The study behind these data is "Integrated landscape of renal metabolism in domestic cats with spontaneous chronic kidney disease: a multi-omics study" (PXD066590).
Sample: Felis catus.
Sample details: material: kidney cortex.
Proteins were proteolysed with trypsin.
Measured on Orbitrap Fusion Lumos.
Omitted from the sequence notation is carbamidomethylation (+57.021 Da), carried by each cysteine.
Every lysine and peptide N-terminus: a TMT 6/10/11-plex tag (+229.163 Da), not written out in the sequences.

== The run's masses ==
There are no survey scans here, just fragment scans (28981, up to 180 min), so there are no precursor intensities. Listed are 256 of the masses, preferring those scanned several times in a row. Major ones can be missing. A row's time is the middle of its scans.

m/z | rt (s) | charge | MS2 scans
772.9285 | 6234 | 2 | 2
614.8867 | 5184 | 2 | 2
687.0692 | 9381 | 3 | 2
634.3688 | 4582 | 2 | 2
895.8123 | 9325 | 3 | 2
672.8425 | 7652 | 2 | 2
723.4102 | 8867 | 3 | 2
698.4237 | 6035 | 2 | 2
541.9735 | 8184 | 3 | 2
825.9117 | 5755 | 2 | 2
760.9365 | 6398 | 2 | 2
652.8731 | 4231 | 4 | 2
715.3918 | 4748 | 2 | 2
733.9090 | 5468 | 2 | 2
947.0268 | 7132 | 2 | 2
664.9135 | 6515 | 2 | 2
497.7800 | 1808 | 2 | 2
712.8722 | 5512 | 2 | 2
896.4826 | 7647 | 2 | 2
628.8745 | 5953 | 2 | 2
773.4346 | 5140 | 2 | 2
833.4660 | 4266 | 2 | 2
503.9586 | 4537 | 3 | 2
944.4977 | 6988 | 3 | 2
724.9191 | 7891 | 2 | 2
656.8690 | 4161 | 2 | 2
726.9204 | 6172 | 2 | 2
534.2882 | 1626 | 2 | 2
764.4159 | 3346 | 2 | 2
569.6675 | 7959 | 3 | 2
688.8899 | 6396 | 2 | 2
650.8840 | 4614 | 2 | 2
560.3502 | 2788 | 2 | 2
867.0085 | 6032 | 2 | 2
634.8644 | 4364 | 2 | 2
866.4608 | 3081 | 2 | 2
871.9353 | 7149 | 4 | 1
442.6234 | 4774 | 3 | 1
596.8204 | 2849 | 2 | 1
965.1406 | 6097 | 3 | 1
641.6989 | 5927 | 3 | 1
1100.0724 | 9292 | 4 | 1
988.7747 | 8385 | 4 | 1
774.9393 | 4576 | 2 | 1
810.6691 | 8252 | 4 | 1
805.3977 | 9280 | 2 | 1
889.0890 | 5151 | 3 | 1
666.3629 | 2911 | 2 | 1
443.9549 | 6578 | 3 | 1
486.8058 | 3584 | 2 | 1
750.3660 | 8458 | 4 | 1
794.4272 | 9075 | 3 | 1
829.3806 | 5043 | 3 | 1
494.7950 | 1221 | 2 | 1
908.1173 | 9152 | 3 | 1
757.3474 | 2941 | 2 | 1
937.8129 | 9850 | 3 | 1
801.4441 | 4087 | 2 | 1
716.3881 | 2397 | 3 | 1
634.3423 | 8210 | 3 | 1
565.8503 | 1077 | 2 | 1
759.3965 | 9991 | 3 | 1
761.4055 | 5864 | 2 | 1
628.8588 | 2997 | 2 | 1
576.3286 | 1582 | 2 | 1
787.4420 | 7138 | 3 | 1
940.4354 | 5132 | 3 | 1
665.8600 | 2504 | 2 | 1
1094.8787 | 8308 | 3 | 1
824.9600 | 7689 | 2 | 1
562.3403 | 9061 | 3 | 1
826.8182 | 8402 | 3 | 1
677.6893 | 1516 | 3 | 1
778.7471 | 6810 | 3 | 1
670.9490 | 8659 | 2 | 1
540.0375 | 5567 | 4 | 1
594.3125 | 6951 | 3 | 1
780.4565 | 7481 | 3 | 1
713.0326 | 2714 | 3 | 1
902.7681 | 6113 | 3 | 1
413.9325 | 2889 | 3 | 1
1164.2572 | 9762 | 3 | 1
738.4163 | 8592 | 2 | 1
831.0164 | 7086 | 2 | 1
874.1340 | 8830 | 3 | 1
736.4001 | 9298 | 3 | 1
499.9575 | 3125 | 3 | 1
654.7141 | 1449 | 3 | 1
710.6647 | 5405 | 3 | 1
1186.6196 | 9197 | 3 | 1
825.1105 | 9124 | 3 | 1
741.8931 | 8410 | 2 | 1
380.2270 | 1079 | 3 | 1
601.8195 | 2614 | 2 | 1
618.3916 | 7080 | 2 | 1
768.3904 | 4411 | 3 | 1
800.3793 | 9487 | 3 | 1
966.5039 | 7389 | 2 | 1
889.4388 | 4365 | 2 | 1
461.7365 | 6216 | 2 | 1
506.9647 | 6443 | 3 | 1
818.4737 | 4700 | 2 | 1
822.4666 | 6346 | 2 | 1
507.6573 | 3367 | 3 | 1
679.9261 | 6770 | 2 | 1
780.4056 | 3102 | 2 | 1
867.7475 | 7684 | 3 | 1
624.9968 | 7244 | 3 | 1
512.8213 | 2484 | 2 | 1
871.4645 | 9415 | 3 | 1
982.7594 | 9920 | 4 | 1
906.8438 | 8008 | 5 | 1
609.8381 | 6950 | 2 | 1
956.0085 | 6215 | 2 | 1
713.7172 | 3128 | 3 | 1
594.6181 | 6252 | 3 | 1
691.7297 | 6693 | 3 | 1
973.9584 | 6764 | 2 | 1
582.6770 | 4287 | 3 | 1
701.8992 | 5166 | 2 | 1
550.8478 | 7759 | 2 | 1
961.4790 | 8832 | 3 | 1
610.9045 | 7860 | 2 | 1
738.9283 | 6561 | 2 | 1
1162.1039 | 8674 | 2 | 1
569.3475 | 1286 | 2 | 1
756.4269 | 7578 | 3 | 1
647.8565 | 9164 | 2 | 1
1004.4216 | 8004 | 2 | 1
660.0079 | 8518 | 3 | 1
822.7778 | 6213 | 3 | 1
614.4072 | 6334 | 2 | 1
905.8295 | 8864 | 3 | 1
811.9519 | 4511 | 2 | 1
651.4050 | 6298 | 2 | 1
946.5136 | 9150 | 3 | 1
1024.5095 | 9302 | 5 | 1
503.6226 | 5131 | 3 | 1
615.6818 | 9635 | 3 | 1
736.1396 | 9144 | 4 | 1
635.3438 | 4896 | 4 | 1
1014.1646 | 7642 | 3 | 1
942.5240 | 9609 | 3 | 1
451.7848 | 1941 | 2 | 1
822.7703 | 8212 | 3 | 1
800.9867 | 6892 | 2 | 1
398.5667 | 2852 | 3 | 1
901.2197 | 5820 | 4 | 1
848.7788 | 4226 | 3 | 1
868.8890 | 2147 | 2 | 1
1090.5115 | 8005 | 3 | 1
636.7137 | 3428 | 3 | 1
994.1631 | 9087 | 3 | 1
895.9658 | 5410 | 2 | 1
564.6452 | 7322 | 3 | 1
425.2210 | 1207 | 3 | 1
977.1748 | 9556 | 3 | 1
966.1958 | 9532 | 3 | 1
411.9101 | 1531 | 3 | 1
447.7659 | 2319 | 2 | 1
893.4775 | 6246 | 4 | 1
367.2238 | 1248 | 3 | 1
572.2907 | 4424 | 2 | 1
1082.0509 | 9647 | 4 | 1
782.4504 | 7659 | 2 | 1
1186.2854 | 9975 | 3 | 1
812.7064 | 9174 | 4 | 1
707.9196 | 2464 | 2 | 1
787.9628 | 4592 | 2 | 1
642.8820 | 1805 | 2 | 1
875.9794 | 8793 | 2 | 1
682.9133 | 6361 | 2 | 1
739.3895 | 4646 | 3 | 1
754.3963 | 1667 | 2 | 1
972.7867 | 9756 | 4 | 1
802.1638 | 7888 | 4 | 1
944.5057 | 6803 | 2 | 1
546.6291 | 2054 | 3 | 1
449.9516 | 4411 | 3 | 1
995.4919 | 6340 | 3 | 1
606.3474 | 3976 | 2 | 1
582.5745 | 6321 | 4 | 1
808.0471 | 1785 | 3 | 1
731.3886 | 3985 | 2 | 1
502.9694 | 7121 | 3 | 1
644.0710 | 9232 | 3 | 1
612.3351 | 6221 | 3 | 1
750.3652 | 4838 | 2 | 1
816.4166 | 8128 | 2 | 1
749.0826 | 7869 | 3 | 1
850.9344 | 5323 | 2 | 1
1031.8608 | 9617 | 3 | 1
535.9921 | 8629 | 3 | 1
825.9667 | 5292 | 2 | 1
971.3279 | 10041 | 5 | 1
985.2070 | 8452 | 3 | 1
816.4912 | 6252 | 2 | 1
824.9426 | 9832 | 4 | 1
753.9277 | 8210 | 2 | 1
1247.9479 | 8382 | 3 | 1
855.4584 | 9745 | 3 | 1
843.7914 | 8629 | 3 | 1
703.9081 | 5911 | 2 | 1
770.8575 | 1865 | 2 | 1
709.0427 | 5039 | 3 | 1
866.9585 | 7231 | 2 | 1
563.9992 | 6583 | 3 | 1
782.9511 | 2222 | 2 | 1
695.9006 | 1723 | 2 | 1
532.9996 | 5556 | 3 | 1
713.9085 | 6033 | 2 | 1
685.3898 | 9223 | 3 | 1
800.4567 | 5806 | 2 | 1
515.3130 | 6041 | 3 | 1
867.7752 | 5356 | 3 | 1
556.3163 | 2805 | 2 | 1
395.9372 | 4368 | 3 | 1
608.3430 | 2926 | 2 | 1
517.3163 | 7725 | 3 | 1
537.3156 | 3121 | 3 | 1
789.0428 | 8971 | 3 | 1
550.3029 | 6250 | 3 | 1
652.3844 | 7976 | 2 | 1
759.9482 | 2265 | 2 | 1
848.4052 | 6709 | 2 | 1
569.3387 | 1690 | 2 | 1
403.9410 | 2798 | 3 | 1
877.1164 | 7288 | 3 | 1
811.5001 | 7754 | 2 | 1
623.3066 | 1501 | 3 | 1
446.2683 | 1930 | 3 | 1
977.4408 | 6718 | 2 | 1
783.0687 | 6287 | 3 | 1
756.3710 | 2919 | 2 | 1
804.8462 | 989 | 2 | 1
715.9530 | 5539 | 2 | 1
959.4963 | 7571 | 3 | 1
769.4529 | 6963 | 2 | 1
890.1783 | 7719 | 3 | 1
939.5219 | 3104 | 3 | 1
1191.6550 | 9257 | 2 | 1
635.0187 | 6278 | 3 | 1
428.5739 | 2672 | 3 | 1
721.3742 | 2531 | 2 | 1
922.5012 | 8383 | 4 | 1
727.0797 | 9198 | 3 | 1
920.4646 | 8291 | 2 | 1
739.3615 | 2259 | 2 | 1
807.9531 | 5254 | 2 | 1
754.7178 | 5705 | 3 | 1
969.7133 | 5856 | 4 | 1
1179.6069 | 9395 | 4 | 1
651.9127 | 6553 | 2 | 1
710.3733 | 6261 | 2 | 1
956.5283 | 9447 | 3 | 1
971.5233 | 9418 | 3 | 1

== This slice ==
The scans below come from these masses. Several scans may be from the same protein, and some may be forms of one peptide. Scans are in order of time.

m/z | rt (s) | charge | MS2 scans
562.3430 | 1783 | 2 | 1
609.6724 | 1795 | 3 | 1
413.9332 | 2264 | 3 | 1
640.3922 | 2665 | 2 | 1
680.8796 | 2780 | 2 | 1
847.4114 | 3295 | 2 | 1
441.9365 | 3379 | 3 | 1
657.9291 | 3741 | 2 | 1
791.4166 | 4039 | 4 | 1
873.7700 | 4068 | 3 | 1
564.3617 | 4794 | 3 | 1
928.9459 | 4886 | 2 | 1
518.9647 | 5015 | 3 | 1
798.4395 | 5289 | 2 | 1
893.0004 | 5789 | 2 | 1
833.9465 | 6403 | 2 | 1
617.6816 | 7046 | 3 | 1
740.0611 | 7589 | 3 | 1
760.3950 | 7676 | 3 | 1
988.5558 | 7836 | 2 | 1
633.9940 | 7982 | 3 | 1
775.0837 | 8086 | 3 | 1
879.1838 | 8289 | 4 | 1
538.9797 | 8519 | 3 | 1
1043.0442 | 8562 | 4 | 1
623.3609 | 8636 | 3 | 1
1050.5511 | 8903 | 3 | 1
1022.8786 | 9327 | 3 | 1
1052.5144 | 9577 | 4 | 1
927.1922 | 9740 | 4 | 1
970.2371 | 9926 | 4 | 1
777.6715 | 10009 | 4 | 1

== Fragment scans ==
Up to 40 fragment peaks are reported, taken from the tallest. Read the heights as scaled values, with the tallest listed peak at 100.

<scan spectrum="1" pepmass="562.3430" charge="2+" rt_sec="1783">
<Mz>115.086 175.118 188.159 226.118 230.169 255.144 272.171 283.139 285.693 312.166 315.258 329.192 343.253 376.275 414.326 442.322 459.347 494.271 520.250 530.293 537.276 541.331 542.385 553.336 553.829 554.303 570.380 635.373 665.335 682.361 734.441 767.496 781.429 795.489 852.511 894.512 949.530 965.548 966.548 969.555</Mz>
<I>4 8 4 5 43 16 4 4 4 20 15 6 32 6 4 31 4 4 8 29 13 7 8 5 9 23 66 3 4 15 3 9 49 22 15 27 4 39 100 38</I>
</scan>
Fragment ions:
m/z 570.38: b3
m/z 781.43: y7
m/z 230.17: intact tag
m/z 343.25: b1
m/z 442.32: b2
m/z 554.30: y5
m/z 795.49: b5
m/z 312.17: y3-NH3
m/z 255.14: y2-NH3
m/z 682.36: y6
m/z 315.26: a1
m/z 852.51: b6
m/z 537.28: y5-NH3
m/z 767.50: a5
m/z 553.83: precursor-NH3(2+)
m/z 175.12: y1
m/z 542.39: a3
m/z 329.19: y3
m/z 553.34: precursor-H2O(2+)
m/z 226.12: internal QP
m/z 665.34: y6-NH3
m/z 283.14: internal PQG
m/z 272.17: y2
m/z 414.33: a2
Possible identities:
1. LVQPQGPR | very high, 99%

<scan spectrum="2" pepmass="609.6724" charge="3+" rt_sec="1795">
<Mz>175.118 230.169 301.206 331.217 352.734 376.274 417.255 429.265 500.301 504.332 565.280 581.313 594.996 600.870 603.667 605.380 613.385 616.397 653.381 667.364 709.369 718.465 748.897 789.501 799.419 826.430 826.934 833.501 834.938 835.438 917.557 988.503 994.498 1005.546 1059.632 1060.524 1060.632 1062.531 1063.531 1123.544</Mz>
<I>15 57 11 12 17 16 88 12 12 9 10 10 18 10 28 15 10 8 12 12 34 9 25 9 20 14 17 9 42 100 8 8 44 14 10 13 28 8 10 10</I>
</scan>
Fragment ions:
m/z 417.26: y5(2+)
m/z 230.17: intact tag
m/z 994.50: b7
m/z 709.37: b4
m/z 603.67: precursor-H2O(3+)
m/z 748.90: y11(2+)
m/z 352.73: y4(2+)
m/z 175.12: y1
m/z 1005.55: y7
m/z 331.22: b1
m/z 667.36: y10(2+)
m/z 1123.54: b8
m/z 581.31: b3
m/z 833.50: y5
m/z 616.40: y3-NH3
Possible identities:
1. TYSQIGDEATKR | very high, 99%

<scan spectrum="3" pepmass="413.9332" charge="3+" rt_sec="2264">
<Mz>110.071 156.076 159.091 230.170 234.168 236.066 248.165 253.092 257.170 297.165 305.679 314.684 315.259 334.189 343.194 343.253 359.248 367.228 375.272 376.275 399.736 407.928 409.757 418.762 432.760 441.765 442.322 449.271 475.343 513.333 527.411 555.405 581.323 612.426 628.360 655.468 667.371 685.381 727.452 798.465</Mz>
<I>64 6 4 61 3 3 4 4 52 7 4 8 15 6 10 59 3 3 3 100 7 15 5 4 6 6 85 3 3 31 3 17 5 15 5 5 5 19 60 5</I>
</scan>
Fragment ions:
m/z 376.28: y1
m/z 442.32: b2
m/z 110.07: immonium H
m/z 230.17: intact tag
m/z 727.45: b5
m/z 343.25: b1
m/z 257.17: y2(2+)
m/z 513.33: y2
m/z 685.38: y4
m/z 555.41: b3
m/z 612.43: b4
m/z 315.26: a1
m/z 407.93: precursor-H2O(3+)
m/z 343.19: y4(2+)
m/z 314.68: y3(2+)
m/z 399.74: y5(2+)
m/z 432.76: b6(2+)
m/z 334.19: y4-H2O(2+)
m/z 628.36: y3
m/z 667.37: y4-H2O
m/z 798.47: y5
m/z 253.09: internal DH
m/z 305.68: y3-H2O(2+)
m/z 449.27: y6(2+)
m/z 359.25: y1-NH3
m/z 527.41: a3
Possible identities:
1. LVIGDHK | very high, 99%

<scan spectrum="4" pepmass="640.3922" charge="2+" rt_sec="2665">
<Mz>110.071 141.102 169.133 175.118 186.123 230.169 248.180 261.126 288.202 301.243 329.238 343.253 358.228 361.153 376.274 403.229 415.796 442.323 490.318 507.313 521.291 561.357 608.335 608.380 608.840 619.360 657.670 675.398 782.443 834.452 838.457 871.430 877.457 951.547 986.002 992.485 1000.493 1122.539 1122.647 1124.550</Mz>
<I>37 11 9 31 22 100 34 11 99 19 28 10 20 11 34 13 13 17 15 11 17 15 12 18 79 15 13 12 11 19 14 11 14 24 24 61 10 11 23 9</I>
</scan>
Fragment ions:
m/z 230.17: intact tag
m/z 376.27: y1
m/z 329.24: b1
m/z 951.55: y6
m/z 301.24: a1
m/z 442.32: b2
m/z 561.36: y3
m/z 490.32: y2
m/z 838.46: y5
m/z 675.40: y4
Possible identities:
1. VLYNANK | very high, 99%

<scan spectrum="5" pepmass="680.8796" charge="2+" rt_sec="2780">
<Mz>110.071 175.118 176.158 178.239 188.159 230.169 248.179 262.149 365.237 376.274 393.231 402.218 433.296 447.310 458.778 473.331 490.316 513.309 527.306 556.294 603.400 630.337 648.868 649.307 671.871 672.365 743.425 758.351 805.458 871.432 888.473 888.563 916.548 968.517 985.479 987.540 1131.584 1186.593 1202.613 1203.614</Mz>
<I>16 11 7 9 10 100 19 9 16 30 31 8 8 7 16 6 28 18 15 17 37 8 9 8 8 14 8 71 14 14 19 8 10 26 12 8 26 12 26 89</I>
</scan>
Fragment ions:
m/z 230.17: intact tag
m/z 758.35: b4
m/z 603.40: y3
m/z 393.23: b1
m/z 376.27: y1
m/z 490.32: y2
m/z 968.52: y6
m/z 556.29: b2
m/z 365.24: a1
m/z 871.43: b5
m/z 805.46: y5
m/z 672.37: precursor-NH3(2+)
m/z 985.48: b6
m/z 671.87: precursor-H2O(2+)
Possible identities:
1. YYSDINK | very high, 99%

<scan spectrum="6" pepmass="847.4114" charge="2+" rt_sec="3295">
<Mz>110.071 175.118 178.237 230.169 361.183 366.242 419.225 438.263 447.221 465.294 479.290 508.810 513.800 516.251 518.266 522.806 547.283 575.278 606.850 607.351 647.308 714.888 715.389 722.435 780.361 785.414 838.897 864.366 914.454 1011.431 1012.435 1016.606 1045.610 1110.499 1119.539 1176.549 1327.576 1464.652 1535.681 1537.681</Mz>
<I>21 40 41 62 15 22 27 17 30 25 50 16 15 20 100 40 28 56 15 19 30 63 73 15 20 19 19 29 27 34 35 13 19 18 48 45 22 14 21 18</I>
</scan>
Fragment ions:
m/z 518.27: y5
m/z 230.17: intact tag
m/z 575.28: b3
m/z 1119.54: y10
m/z 1176.55: b8
m/z 175.12: y1
m/z 447.22: b2
m/z 547.28: a3
m/z 914.45: b6
m/z 419.23: a2
m/z 780.36: y7
m/z 785.41: b5
m/z 838.90: precursor-NH3(2+)
Possible identities:
1. GCQPIEFDATGNR | very high, 99%

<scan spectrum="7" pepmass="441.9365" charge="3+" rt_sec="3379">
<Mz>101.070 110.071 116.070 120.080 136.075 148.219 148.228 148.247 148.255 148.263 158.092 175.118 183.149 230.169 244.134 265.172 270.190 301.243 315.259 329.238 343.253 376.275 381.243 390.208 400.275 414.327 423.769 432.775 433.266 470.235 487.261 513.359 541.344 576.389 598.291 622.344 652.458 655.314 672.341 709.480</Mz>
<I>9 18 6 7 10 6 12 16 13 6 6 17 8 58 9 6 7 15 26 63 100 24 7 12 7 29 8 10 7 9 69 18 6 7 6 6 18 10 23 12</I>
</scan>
Fragment ions:
m/z 343.25: b1
m/z 487.26: y4
m/z 230.17: intact tag
m/z 414.33: a2
m/z 315.26: a1
m/z 672.34: y6
m/z 652.46: b4
m/z 175.12: y1
m/z 709.48: b5
m/z 390.21: y3
m/z 655.31: y6-NH3
m/z 101.07: immonium Q
m/z 470.24: y4-NH3
m/z 244.13: y4(2+)
m/z 158.09: y1-NH3
m/z 598.29: y5-NH3
Possible identities:
1. IVPIGQPSQR | very high, 99%

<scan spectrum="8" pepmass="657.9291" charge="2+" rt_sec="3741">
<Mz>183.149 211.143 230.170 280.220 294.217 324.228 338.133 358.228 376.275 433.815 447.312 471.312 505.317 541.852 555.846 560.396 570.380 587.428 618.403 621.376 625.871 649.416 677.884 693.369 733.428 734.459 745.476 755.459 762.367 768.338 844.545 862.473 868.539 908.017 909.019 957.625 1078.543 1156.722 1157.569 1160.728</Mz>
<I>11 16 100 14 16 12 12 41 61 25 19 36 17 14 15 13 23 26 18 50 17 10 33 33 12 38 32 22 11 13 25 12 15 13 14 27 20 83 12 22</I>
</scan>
Fragment ions:
m/z 230.17: intact tag
m/z 376.28: y1
m/z 471.31: b3
m/z 745.48: y6
m/z 844.55: y7
m/z 570.38: b4
m/z 447.31: y2
m/z 868.54: b8
m/z 649.42: precursor-NH3(2+)
Possible identities:
1. VAAVIGGAAK | low, 50%
2. anything else | low, 50%

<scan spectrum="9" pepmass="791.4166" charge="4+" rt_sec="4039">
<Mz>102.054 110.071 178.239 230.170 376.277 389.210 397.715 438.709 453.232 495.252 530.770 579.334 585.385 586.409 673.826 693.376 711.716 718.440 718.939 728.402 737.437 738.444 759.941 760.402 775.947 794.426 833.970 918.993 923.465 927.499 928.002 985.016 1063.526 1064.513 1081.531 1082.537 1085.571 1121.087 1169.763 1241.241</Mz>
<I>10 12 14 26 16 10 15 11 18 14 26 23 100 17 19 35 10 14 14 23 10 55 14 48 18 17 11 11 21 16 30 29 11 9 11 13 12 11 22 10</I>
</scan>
Fragment ions:
m/z 585.39: y6(2+)
m/z 693.38: b4
m/z 928.00: y12(2+) iso1
m/z 985.02: y13(2+)
m/z 230.17: intact tag
m/z 579.33: b3
m/z 1169.76: y6
m/z 923.47: b6
m/z 775.95: y9(2+)
m/z 586.41: y3
m/z 794.43: b5
m/z 376.28: y1
m/z 927.50: y12(2+)
m/z 718.94: y8(2+) iso1
m/z 718.44: y8(2+)
m/z 1082.54: b8 iso1
m/z 110.07: immonium H
m/z 1063.53: b8-H2O
m/z 918.99: y12-NH3(2+)
m/z 1081.53: b8
m/z 102.05: immonium E
m/z 1064.51: b8-NH3
Possible identities:
1. YSVNTEASLDSTDDEHPEKPIK | very high, 99%

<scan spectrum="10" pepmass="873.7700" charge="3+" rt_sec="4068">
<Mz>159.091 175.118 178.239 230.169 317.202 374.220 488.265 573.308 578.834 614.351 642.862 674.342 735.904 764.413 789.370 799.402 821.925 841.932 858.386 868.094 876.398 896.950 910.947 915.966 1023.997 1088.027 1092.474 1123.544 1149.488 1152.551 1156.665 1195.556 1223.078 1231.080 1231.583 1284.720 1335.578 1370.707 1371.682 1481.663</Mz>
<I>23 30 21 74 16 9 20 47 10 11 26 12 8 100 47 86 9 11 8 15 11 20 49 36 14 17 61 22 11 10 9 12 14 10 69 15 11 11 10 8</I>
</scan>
Fragment ions:
m/z 764.41: y13(2+)
m/z 799.40: y8
m/z 230.17: intact tag
m/z 1092.47: b8
m/z 910.95: b13(2+)
m/z 573.31: y6
m/z 789.37: b5
m/z 915.97: y16(2+)
m/z 175.12: y1
m/z 642.86: y11(2+)
m/z 159.09: immonium W
m/z 1123.54: b18(2+)
m/z 488.27: b3
m/z 1088.03: b17(2+)
m/z 317.20: b1
m/z 1284.72: y11
m/z 868.09: precursor-NH3(3+)
m/z 1024.00: b15(2+)
m/z 674.34: b4
m/z 876.40: b6
m/z 1149.49: b9
m/z 614.35: y10(2+)
m/z 1335.58: b10
m/z 578.83: y9(2+)
m/z 374.22: b2
m/z 821.93: y14(2+)
m/z 1156.67: y9
m/z 735.90: y12(2+)
m/z 858.39: b6-H2O
Possible identities:
1. SGNWDSTDGWGAKPEGAAAQR | very high, 99%

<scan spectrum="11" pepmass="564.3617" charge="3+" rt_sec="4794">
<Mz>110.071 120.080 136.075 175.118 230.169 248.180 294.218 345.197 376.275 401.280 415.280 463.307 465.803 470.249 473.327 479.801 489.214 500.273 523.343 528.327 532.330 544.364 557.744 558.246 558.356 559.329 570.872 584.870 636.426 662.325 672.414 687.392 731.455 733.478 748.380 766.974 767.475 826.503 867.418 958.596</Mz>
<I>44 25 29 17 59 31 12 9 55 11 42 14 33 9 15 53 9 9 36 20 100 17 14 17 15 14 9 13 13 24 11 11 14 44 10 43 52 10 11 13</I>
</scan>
Fragment ions:
m/z 230.17: intact tag
m/z 376.28: y1
m/z 479.80: b4(2+)
m/z 733.48: y4
m/z 415.28: b3(2+)
m/z 523.34: y2
m/z 120.08: immonium F
m/z 528.33: b5(2+)
m/z 558.36: precursor-H2O(3+)
m/z 636.43: y3
m/z 958.60: b4
m/z 584.87: b6(2+)
m/z 294.22: b1(2+)
Possible identities:
1. KIEEPLFK | very high, 99%

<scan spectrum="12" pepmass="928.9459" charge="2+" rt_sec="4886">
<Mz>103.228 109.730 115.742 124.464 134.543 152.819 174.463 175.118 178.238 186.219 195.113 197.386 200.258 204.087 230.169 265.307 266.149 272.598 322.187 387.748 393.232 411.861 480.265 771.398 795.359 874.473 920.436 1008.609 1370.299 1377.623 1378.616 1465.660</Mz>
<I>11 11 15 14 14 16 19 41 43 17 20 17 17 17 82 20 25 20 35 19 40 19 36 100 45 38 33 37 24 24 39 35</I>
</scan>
Fragment ions:
m/z 230.17: intact tag
m/z 795.36: y7
m/z 175.12: y1
m/z 393.23: b1
m/z 1378.62: y12 iso1
m/z 480.27: b2
m/z 322.19: y2
m/z 920.44: precursor-NH3(2+)
m/z 1377.62: y12
Possible identities:
1. YSPQLEDAGSEEFR | high, 90%

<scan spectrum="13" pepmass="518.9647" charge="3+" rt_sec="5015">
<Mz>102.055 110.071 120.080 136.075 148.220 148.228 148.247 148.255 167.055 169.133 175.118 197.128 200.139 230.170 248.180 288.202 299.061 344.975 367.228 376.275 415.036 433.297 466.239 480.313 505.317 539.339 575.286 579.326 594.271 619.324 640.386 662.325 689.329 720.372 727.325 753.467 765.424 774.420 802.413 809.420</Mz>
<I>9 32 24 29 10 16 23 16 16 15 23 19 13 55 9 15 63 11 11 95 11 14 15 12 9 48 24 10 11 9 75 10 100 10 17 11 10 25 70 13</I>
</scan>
Fragment ions:
m/z 689.33: b4
m/z 376.28: y1
m/z 640.39: y3
m/z 802.41: b5
m/z 230.17: intact tag
m/z 539.34: y2
m/z 136.08: immonium Y
m/z 774.42: a5
m/z 575.29: b3
m/z 753.47: y4
m/z 102.06: immonium E
Possible identities:
1. ESENLLTYK | very high, 99%

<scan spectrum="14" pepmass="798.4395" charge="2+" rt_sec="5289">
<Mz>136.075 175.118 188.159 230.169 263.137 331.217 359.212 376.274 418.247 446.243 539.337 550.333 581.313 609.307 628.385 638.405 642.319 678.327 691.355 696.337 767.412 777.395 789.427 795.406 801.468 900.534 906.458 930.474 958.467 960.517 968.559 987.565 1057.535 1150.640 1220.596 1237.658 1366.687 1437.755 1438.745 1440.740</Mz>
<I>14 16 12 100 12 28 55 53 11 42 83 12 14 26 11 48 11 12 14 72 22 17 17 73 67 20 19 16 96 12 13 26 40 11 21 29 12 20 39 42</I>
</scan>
Fragment ions:
m/z 230.17: intact tag
m/z 958.47: b6
m/z 539.34: y2
m/z 795.41: b5
m/z 696.34: b4
m/z 801.47: y4
m/z 359.21: b1
m/z 376.27: y1
m/z 638.41: y3
m/z 446.24: b2
m/z 1057.54: b7
m/z 1237.66: y8
m/z 331.22: a1
m/z 987.57: y6
m/z 609.31: b3
m/z 767.41: a5
m/z 1220.60: b8
m/z 900.53: y5
m/z 777.40: b5-H2O
m/z 789.43: precursor-H2O(2+)
m/z 930.47: a6
m/z 581.31: a3
m/z 136.08: immonium Y
m/z 678.33: b4-H2O
m/z 263.14: internal VY
m/z 418.25: a2
m/z 1150.64: y7
Possible identities:
1. ESYSVYVYK | very high, 99%

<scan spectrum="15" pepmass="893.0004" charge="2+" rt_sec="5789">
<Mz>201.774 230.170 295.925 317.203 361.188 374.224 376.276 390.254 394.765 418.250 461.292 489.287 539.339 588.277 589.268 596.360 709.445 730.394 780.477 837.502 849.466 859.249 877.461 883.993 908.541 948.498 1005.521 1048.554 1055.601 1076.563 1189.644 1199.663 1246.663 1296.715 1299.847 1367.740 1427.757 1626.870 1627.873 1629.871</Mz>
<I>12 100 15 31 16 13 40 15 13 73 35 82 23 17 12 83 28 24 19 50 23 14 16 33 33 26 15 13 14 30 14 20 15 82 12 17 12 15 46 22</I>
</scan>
Fragment ions: nothing assigned
Possible identities: no reliable match

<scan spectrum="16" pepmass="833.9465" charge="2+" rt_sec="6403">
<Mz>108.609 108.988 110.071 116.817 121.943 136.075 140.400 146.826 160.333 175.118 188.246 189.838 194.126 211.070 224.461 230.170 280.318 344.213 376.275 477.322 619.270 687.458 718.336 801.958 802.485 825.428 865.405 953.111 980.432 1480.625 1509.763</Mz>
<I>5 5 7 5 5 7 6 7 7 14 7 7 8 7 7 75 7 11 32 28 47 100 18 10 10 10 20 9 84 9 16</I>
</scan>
Fragment ions:
m/z 687.46: y4
m/z 980.43: b6
m/z 230.17: intact tag
m/z 619.27: b3
m/z 376.28: y1
m/z 477.32: y2
m/z 865.41: b5
m/z 718.34: b4
m/z 344.21: b1
m/z 825.43: precursor-NH3(2+)
m/z 802.49: y5
Possible identities:
1. NCDVFDPITK | very high, 99%

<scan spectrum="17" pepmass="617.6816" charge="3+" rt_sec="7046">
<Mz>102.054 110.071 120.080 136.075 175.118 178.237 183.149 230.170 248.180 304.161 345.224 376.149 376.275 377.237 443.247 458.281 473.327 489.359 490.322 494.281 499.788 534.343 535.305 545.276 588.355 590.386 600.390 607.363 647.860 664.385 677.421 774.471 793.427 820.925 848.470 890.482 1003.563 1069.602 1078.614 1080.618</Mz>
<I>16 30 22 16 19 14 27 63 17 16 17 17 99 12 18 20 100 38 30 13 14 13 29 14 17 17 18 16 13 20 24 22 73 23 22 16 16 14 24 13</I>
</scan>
Fragment ions:
m/z 473.33: y2
m/z 376.28: y1
m/z 793.43: b5
m/z 230.17: intact tag
m/z 848.47: y5
m/z 664.39: b4
m/z 588.36: y3
m/z 376.15: internal PYD
m/z 890.48: b6
m/z 102.05: immonium E
m/z 607.36: b3
m/z 136.08: immonium Y
m/z 1003.56: b7
m/z 494.28: b2
Possible identities:
1. TYLGEPIPYDPK | very high, 99%

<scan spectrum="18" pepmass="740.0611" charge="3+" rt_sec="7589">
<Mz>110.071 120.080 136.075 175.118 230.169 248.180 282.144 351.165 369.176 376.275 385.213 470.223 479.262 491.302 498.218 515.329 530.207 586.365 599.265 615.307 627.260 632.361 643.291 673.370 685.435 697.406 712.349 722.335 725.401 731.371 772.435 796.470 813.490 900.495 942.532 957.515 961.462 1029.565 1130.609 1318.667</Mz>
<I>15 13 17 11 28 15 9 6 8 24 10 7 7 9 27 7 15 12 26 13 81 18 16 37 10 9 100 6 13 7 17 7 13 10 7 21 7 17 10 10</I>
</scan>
Fragment ions:
m/z 673.37: b5
m/z 230.17: intact tag
m/z 957.52: b8
m/z 1029.57: y9
m/z 772.44: b6
m/z 813.49: y7
m/z 586.37: y5
m/z 175.12: y1
m/z 900.50: b7
m/z 1130.61: y10
m/z 685.44: y6
m/z 1318.67: y12
m/z 942.53: y8
m/z 796.47: y7-NH3
m/z 515.33: y4
Possible identities:
1. IGGTDVQGMTSEQVAQVLR | very high, 99%

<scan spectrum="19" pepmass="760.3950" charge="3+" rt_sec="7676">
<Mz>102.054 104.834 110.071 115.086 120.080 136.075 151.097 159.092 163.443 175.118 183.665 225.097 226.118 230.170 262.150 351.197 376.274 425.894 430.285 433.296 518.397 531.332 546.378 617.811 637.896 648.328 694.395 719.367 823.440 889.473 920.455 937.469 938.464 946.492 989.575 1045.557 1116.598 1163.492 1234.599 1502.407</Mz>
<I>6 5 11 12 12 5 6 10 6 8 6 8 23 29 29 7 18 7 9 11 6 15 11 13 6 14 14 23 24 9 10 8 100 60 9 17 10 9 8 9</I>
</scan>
Fragment ions:
m/z 938.46: b6
m/z 946.49: y10
m/z 230.17: intact tag
m/z 262.15: y2
m/z 823.44: b5
m/z 226.12: internal PQ
m/z 719.37: y7
m/z 1045.56: y11
m/z 531.33: b3
m/z 694.40: b4
m/z 648.33: y6
m/z 920.46: b6-H2O
m/z 1116.60: y12
m/z 889.47: y9
m/z 430.29: b2
m/z 175.12: y1
m/z 102.05: immonium E
m/z 136.08: immonium Y
Possible identities:
1. TVTYEDPQAVGGLASALDSR | very high, 99%

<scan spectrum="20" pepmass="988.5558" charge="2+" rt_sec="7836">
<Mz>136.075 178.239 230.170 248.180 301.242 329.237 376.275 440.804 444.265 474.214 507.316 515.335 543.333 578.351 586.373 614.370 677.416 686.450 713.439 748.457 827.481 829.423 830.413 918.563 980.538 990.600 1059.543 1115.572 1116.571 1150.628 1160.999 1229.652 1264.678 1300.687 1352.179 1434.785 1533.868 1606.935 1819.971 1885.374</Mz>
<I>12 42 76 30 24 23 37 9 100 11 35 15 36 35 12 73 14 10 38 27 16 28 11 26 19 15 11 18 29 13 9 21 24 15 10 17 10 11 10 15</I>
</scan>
Fragment ions:
m/z 444.27: b2
m/z 230.17: intact tag
m/z 614.37: b4
m/z 713.44: b5
m/z 376.28: y1
m/z 543.33: b3
m/z 507.32: y2
m/z 578.35: y3
m/z 748.46: y5
m/z 918.56: y7
m/z 301.24: a1
m/z 329.24: b1
m/z 1115.57: b9
m/z 827.48: b6
m/z 515.34: a3
m/z 677.42: y4
m/z 586.37: a4
Possible identities:
1. VDVAVNCAGIAVAMK | very high, 99%

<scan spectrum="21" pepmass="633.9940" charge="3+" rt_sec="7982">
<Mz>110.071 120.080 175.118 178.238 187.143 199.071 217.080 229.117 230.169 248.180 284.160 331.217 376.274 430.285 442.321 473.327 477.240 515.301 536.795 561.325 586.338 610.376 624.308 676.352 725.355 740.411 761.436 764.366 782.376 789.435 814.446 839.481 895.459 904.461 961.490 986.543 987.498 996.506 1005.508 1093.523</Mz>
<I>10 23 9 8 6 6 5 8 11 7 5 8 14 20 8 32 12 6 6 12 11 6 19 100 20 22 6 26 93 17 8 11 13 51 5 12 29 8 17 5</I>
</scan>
Fragment ions:
m/z 676.35: b4
m/z 782.38: y7
m/z 904.46: b6
m/z 987.50: b7-H2O
m/z 764.37: y7-H2O
m/z 120.08: immonium F
m/z 430.29: b2
m/z 725.36: y6
m/z 624.31: y5
m/z 789.44: b5
m/z 1005.51: b7
m/z 895.46: y8
m/z 561.33: b3
m/z 477.24: y4
m/z 230.17: intact tag
m/z 175.12: y1
m/z 229.12: internal DI
m/z 996.51: y9
m/z 331.22: b1
m/z 199.07: internal DT-H2O
m/z 761.44: a5
m/z 217.08: internal DT
m/z 1093.52: y10-H2O
Possible identities:
1. TVMDIDTLGTFNTSR | very high, 99%

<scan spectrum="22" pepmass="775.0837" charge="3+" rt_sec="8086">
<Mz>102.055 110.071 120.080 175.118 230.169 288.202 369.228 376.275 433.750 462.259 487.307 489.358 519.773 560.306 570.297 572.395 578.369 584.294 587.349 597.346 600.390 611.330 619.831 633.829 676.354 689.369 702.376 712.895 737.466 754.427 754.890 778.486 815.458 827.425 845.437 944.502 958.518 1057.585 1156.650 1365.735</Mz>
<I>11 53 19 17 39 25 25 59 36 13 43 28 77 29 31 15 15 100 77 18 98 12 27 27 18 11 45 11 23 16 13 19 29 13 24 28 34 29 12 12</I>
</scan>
Fragment ions:
m/z 584.29: b9(2+)
m/z 600.39: b4
m/z 587.35: y5
m/z 519.77: b8(2+)
m/z 110.07: immonium H
m/z 702.38: y6
m/z 487.31: b3
m/z 230.17: intact tag
m/z 433.75: b6(2+)
m/z 815.46: y7
m/z 1057.59: y9
m/z 944.50: y8
m/z 633.83: b10(2+)
m/z 369.23: b5(2+)
m/z 288.20: y2
m/z 175.12: y1
m/z 572.40: a4
m/z 462.26: b7(2+)
m/z 754.89: b12(2+)
m/z 1156.65: y10
m/z 102.06: immonium E
Possible identities:
1. SGLLHEGDEVLEIN(deam)GIEIR | very high, 99%

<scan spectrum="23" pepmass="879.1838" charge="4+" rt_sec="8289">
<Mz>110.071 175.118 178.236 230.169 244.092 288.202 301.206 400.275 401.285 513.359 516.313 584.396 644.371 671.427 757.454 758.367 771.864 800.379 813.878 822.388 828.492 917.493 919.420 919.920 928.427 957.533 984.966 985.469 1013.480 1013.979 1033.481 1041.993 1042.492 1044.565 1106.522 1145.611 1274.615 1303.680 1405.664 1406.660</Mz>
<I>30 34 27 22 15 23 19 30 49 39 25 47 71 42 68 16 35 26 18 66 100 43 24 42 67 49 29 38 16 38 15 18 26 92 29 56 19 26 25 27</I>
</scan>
Fragment ions:
m/z 828.49: y7
m/z 1044.57: y9
m/z 644.37: y5
m/z 757.45: y6
m/z 928.43: b15(2+)
m/z 822.39: b13(2+)
m/z 1145.61: y10
m/z 957.53: y8
m/z 401.29: y3
m/z 584.40: b4
m/z 917.49: b7
m/z 671.43: b5
m/z 919.92: b15-NH3(2+)
m/z 513.36: b3
m/z 1013.98: b17(2+) iso1
m/z 985.47: b16(2+) iso1
m/z 771.86: b12(2+)
m/z 175.12: y1
m/z 110.07: immonium H
m/z 400.28: b2
m/z 984.97: b16(2+)
m/z 1406.66: b11 iso1
m/z 1042.49: b18(2+) iso1
m/z 1303.68: y12
m/z 516.31: y4
m/z 1405.66: b11
m/z 919.42: b15-H2O(2+)
m/z 288.20: y2
m/z 230.17: intact tag
m/z 1274.62: b10
m/z 301.21: b1
m/z 813.88: b13-NH3(2+)
m/z 1041.99: b18(2+)
m/z 1013.48: b17(2+)
m/z 1033.48: b18-NH3(2+)
m/z 244.09: internal NE
Possible identities:
1. AVLASMDNENMHTPDIGGQGTTSEAIQDIIR | very high, 99%

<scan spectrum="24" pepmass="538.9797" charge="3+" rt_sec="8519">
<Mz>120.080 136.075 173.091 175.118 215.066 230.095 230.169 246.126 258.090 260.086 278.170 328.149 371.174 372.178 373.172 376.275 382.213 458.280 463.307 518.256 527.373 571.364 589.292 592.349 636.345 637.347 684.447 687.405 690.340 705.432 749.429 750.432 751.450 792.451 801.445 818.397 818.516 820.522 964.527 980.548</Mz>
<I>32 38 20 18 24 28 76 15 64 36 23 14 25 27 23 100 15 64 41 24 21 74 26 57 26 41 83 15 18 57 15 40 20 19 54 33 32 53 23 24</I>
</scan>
Fragment ions:
m/z 684.45: b4
m/z 230.17: intact tag
m/z 571.36: b3
m/z 458.28: b2
m/z 818.40: y8
m/z 589.29: y5
m/z 518.26: y4
m/z 690.34: y6
m/z 175.12: y1
Possible identities:
1. DLILLGATAVEDR | very high, 99%

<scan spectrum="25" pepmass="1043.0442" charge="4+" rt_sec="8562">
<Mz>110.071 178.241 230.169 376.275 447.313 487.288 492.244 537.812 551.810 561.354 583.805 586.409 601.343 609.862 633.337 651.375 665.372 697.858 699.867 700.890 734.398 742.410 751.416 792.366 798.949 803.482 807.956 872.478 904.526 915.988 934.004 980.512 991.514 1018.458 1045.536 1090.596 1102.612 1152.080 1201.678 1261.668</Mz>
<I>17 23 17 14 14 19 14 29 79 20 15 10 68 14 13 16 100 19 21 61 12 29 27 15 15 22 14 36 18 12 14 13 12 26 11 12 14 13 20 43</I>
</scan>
Fragment ions:
m/z 665.37: b7(2+)
m/z 551.81: b5(2+)
m/z 601.34: b6(2+)
m/z 700.89: b8(2+)
m/z 1261.67: y9
m/z 872.48: b11(2+)
m/z 742.41: b9-H2O(2+)
m/z 751.42: b9(2+)
m/z 803.48: y5
m/z 699.87: y10(2+)
m/z 1201.68: b6
m/z 561.35: y3
m/z 487.29: b4(2+)
m/z 904.53: y6
m/z 230.17: intact tag
m/z 110.07: immonium H
m/z 798.95: b10-H2O(2+)
m/z 447.31: y2
m/z 1102.61: b5
m/z 376.28: y1
m/z 807.96: b10(2+)
m/z 934.00: y15(2+)
m/z 1152.08: b16(2+)
m/z 980.51: b13(2+)
m/z 1090.60: y7
m/z 915.99: b12(2+)
m/z 991.51: y16(2+)
Possible identities:
1. KEEQEVQATLESEEVDLNAGLHGNWTLENAK | very high, 99%

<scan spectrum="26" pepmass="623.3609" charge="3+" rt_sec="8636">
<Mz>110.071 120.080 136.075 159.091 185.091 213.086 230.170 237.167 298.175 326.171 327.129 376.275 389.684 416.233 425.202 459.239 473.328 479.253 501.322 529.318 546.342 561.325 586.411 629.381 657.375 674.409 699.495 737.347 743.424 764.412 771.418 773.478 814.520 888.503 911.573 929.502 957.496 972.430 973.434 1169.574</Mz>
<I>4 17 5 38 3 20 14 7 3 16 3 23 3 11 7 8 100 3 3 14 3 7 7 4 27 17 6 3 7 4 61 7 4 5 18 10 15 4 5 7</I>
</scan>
Fragment ions:
m/z 473.33: y2
m/z 771.42: b5
m/z 159.09: immonium W
m/z 657.38: b4
m/z 376.28: y1
m/z 213.09: internal PD
m/z 911.57: y6
m/z 326.17: internal PDL
m/z 957.50: b6
m/z 230.17: intact tag
m/z 529.32: b3
m/z 416.23: b2
m/z 929.50: a6
m/z 586.41: y3
m/z 743.42: a5
m/z 1169.57: b8
m/z 237.17: y2(2+)
m/z 699.50: y4
m/z 814.52: y5
m/z 629.38: a4
m/z 185.09: internal PD-CO
m/z 501.32: a3
Possible identities:
1. GELQNWPDLLPK | very high, 99%

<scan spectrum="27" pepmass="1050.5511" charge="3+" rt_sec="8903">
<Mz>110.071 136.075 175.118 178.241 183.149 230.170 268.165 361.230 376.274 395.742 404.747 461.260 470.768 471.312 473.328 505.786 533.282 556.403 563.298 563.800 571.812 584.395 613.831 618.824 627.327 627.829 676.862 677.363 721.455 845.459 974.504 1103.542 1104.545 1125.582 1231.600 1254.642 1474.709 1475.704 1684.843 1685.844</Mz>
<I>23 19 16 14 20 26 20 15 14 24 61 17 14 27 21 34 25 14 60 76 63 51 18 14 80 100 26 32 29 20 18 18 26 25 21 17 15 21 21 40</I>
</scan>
Fragment ions:
m/z 627.83: b9(2+) iso1
m/z 627.33: b9(2+)
m/z 563.80: b8(2+) iso1
m/z 404.75: b5(2+)
m/z 563.30: b8(2+)
m/z 584.40: b3
m/z 1685.84: y14 iso1
m/z 505.79: b7(2+)
m/z 677.36: b10(2+) iso1
m/z 721.46: b4
m/z 471.31: b2
m/z 230.17: intact tag
m/z 676.86: b10(2+)
m/z 1125.58: b8
m/z 533.28: y4
m/z 395.74: b5-H2O(2+)
m/z 110.07: immonium H
m/z 1684.84: y14
m/z 1475.70: y12 iso1
m/z 1231.60: y10
m/z 845.46: y7
m/z 268.17: internal PLG
m/z 1103.54: y9
m/z 974.50: y8
m/z 461.26: b6-H2O(2+)
m/z 175.12: y1
m/z 1474.71: y12
m/z 361.23: b4(2+)
m/z 556.40: a3
Possible identities:
1. LQIHSMADQVLPLGWQEEQAITWAR | very high, 99%

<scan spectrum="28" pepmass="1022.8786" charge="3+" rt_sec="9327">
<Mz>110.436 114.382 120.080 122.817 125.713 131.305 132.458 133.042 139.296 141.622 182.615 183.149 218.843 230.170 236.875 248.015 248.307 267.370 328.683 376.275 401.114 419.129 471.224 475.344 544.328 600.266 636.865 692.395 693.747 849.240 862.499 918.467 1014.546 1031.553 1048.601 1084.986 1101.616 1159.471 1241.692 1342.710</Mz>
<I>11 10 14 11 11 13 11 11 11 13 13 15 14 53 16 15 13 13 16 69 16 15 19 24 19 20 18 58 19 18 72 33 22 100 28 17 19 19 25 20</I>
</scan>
Fragment ions:
m/z 1031.55: b8
m/z 862.50: y6
m/z 376.28: y1
m/z 692.40: y4
m/z 230.17: intact tag
m/z 918.47: b7
m/z 1048.60: y8
m/z 1241.69: b10
m/z 475.34: y2
m/z 600.27: internal PLMEE
m/z 471.22: internal PLME
m/z 544.33: b3
m/z 133.04: immonium C(cam)
Possible identities:
1. SVQESGTLPLMEECILSVGIGCVK picked at isotope +2 | high, 90%

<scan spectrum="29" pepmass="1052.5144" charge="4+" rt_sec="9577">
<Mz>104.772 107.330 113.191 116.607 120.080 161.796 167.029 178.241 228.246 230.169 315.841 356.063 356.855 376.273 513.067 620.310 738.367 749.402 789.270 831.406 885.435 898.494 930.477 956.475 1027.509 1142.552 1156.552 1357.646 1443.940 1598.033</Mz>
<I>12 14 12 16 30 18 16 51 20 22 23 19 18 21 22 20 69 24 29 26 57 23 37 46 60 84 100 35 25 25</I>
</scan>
Fragment ions:
m/z 1156.55: b8
m/z 1142.55: y11
m/z 738.37: b4
m/z 1027.51: b7
m/z 885.44: b5
m/z 956.48: b6
m/z 930.48: y9
m/z 1357.65: y13
m/z 120.08: immonium F
m/z 831.41: y8
m/z 230.17: intact tag
Possible identities:
1. VMYDFAAEPGNNELTVNEGEIITITNPDVGGGWLEGR | high, 90%

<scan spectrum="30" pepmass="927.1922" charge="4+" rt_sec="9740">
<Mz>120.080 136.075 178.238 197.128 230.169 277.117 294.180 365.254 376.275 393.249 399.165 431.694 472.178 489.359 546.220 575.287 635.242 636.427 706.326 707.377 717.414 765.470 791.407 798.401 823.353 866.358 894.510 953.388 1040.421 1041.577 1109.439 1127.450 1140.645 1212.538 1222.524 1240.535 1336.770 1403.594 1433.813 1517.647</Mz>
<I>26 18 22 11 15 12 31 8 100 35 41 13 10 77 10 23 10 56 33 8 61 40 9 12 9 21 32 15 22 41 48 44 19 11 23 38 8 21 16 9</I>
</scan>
Fragment ions:
m/z 376.28: y1
m/z 489.36: y2
m/z 717.41: y10(2+)
m/z 636.43: y3
m/z 1109.44: b8-H2O
m/z 1127.45: b8
m/z 1041.58: y6
m/z 399.17: internal DPW
m/z 765.47: y4
m/z 1240.54: b9
m/z 393.25: internal PPVV
m/z 706.33: b4
m/z 894.51: y5
m/z 294.18: internal PPV
m/z 120.08: immonium F
m/z 575.29: b3
m/z 1222.52: b9-H2O
m/z 1040.42: b7
m/z 1403.59: b10
m/z 866.36: b5
m/z 1140.65: y7
m/z 136.08: immonium Y
m/z 1433.81: y10
m/z 953.39: b6
m/z 230.17: intact tag
m/z 277.12: internal FE
m/z 1212.54: a9
m/z 197.13: internal PV
m/z 472.18: internal NQND
m/z 1517.65: b11
m/z 1336.77: y9
Possible identities:
1. ESEMCSSSIYNQNDPWDPPVVFEEFLK | very high, 99%

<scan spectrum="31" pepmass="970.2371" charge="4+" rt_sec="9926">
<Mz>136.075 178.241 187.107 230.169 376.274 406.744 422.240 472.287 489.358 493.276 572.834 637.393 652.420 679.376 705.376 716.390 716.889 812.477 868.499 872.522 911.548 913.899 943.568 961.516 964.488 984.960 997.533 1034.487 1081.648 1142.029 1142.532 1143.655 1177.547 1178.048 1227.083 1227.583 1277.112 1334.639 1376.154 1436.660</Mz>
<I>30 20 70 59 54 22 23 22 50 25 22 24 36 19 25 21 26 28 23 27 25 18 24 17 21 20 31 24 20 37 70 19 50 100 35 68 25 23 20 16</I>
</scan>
Fragment ions:
m/z 1178.05: b19(2+) iso1
m/z 1142.53: b18(2+) iso1
m/z 1227.58: b20(2+) iso1
m/z 230.17: intact tag
m/z 376.27: y1
m/z 489.36: y2
m/z 1177.55: b19(2+)
m/z 1142.03: b18(2+)
m/z 652.42: y3
m/z 1227.08: b20(2+)
m/z 997.53: y6
m/z 136.08: immonium Y
m/z 705.38: b4
m/z 868.50: y5
Possible identities:
1. YSPQLEDAGSEEFREVSEAVVDTLESEYLK | high, 90%

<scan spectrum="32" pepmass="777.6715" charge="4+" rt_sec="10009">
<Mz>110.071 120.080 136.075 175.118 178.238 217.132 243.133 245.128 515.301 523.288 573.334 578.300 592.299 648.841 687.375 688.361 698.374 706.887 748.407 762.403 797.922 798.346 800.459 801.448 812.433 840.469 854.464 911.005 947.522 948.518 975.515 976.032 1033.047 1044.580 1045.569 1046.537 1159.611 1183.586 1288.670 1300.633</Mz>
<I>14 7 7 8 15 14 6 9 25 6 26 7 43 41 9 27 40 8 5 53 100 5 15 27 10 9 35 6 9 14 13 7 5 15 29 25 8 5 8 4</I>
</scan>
Fragment ions:
m/z 797.92: b13(2+)
m/z 762.40: b12(2+)
m/z 592.30: b9(2+)
m/z 648.84: b10(2+)
m/z 698.37: b11(2+)
m/z 854.46: b14(2+)
m/z 573.33: y5
m/z 1046.54: b8
m/z 515.30: b3
m/z 1044.58: y9
m/z 800.46: y7
m/z 110.07: immonium H
m/z 217.13: internal PF-CO
m/z 812.43: b6
m/z 687.38: y6
m/z 245.13: internal PF
m/z 947.52: y8
m/z 175.12: y1
m/z 1288.67: y23-NH3(2+)
m/z 120.08: immonium F
m/z 136.08: immonium Y
m/z 243.13: internal IE
m/z 911.01: b15(2+)
m/z 1183.59: b9
m/z 748.41: y13-H2O(2+)
Possible identities:
1. LGDPAEYAHLVQAIIENPFINGEVIR | very high, 99%

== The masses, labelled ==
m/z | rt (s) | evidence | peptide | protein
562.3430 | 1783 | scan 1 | LVQPQGPR | AOC1
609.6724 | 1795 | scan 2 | TYSQIGDEATKR | AFMID
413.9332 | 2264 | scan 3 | LVIGDHK | C11orf58
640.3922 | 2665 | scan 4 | VLYNANK | PALS1
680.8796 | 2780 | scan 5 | YYSDINK | ETFRF1
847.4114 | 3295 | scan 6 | GCQPIEFDATGNR | ITGAV
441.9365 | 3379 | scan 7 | IVPIGQPSQR | TNS1
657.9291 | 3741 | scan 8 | VAAVIGGAAK (only a guess) | IDH3G, if the peptide is right
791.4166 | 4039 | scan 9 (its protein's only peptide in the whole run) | YSVNTEASLDSTDDEHPEKPIK | ODR4 (rests on one peptide)
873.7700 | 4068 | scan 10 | SGNWDSTDGWGAKPEGAAAQR | SNX9
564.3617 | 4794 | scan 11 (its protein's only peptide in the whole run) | KIEEPLFK | PPP2R5A (rests on one peptide)
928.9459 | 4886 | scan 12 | YSPQLEDAGSEEFR | HSPG2
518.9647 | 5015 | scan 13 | ESENLLTYK | SERHL2
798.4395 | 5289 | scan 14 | ESYSVYVYK | a variant or close relative of H2BC4
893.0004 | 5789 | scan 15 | unknown | -
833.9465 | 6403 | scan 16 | NCDVFDPITK | IVNS1ABP
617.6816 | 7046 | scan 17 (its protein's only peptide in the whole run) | TYLGEPIPYDPK | TMEM68 (rests on one peptide)
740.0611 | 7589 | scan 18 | IGGTDVQGMTSEQVAQVLR | PATJ
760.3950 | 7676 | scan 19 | TVTYEDPQAVGGLASALDSR | TOM1L2
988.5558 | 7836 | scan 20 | VDVAVNCAGIAVAMK | HSD17B10
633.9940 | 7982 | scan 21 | TVMDIDTLGTFNTSR | DECR2
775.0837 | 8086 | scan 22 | SGLLHEGDEVLEIN(deam)GIEIR | PALS1
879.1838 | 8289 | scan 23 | AVLASMDNENMHTPDIGGQGTTSEAIQDIIR | IDH3G
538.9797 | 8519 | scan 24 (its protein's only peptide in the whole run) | DLILLGATAVEDR | ATP11A (rests on one peptide)
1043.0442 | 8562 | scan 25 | KEEQEVQATLESEEVDLNAGLHGNWTLENAK | DHX9
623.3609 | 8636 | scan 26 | GELQNWPDLLPK | TNPO1
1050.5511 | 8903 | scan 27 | LQIHSMADQVLPLGWQEEQAITWAR | AOC1
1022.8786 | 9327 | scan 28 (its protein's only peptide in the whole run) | SVQESGTLPLMEECILSVGIGCVK picked at isotope +2 | KIF13B (rests on one peptide)
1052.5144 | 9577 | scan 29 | VMYDFAAEPGNNELTVNEGEIITITNPDVGGGWLEGR | SNX9
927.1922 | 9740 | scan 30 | ESEMCSSSIYNQNDPWDPPVVFEEFLK | AOC1
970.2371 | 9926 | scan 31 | YSPQLEDAGSEEFREVSEAVVDTLESEYLK | HSPG2
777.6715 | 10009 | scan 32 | LGDPAEYAHLVQAIIENPFINGEVIR | HSD17B10

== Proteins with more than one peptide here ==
- Scans 1, 27 and 30: 3 peptides of Amine oxidase (AOC1, A0ABI7XRB1). These scans cover residues 307-314, 600-624 and 634-660 of its 757 residues.
- Scans 4 and 22: 2 peptides of Protein PALS1 (PALS1, A0ABI8AA53). These scans cover residues 292-310 and 448-454 of its 675 residues.
- Scans 10 and 29: 2 peptides of Sorting nexin (SNX9, A0ABI7XMS9). These scans cover residues 7-43 and 162-182 of its 662 residues.
- Scans 12 and 31: 2 peptides of Heparan sulfate proteoglycan 2 (HSPG2, A0ABI8AJX6). These scans cover residues 96-125 of its 4418 residues.
- Scans 20 and 32: 2 peptides of Ketoreductase domain-containing protein (HSD17B10, A0ABI7W894). These scans cover residues 85-99 and 227-252 of its 261 residues.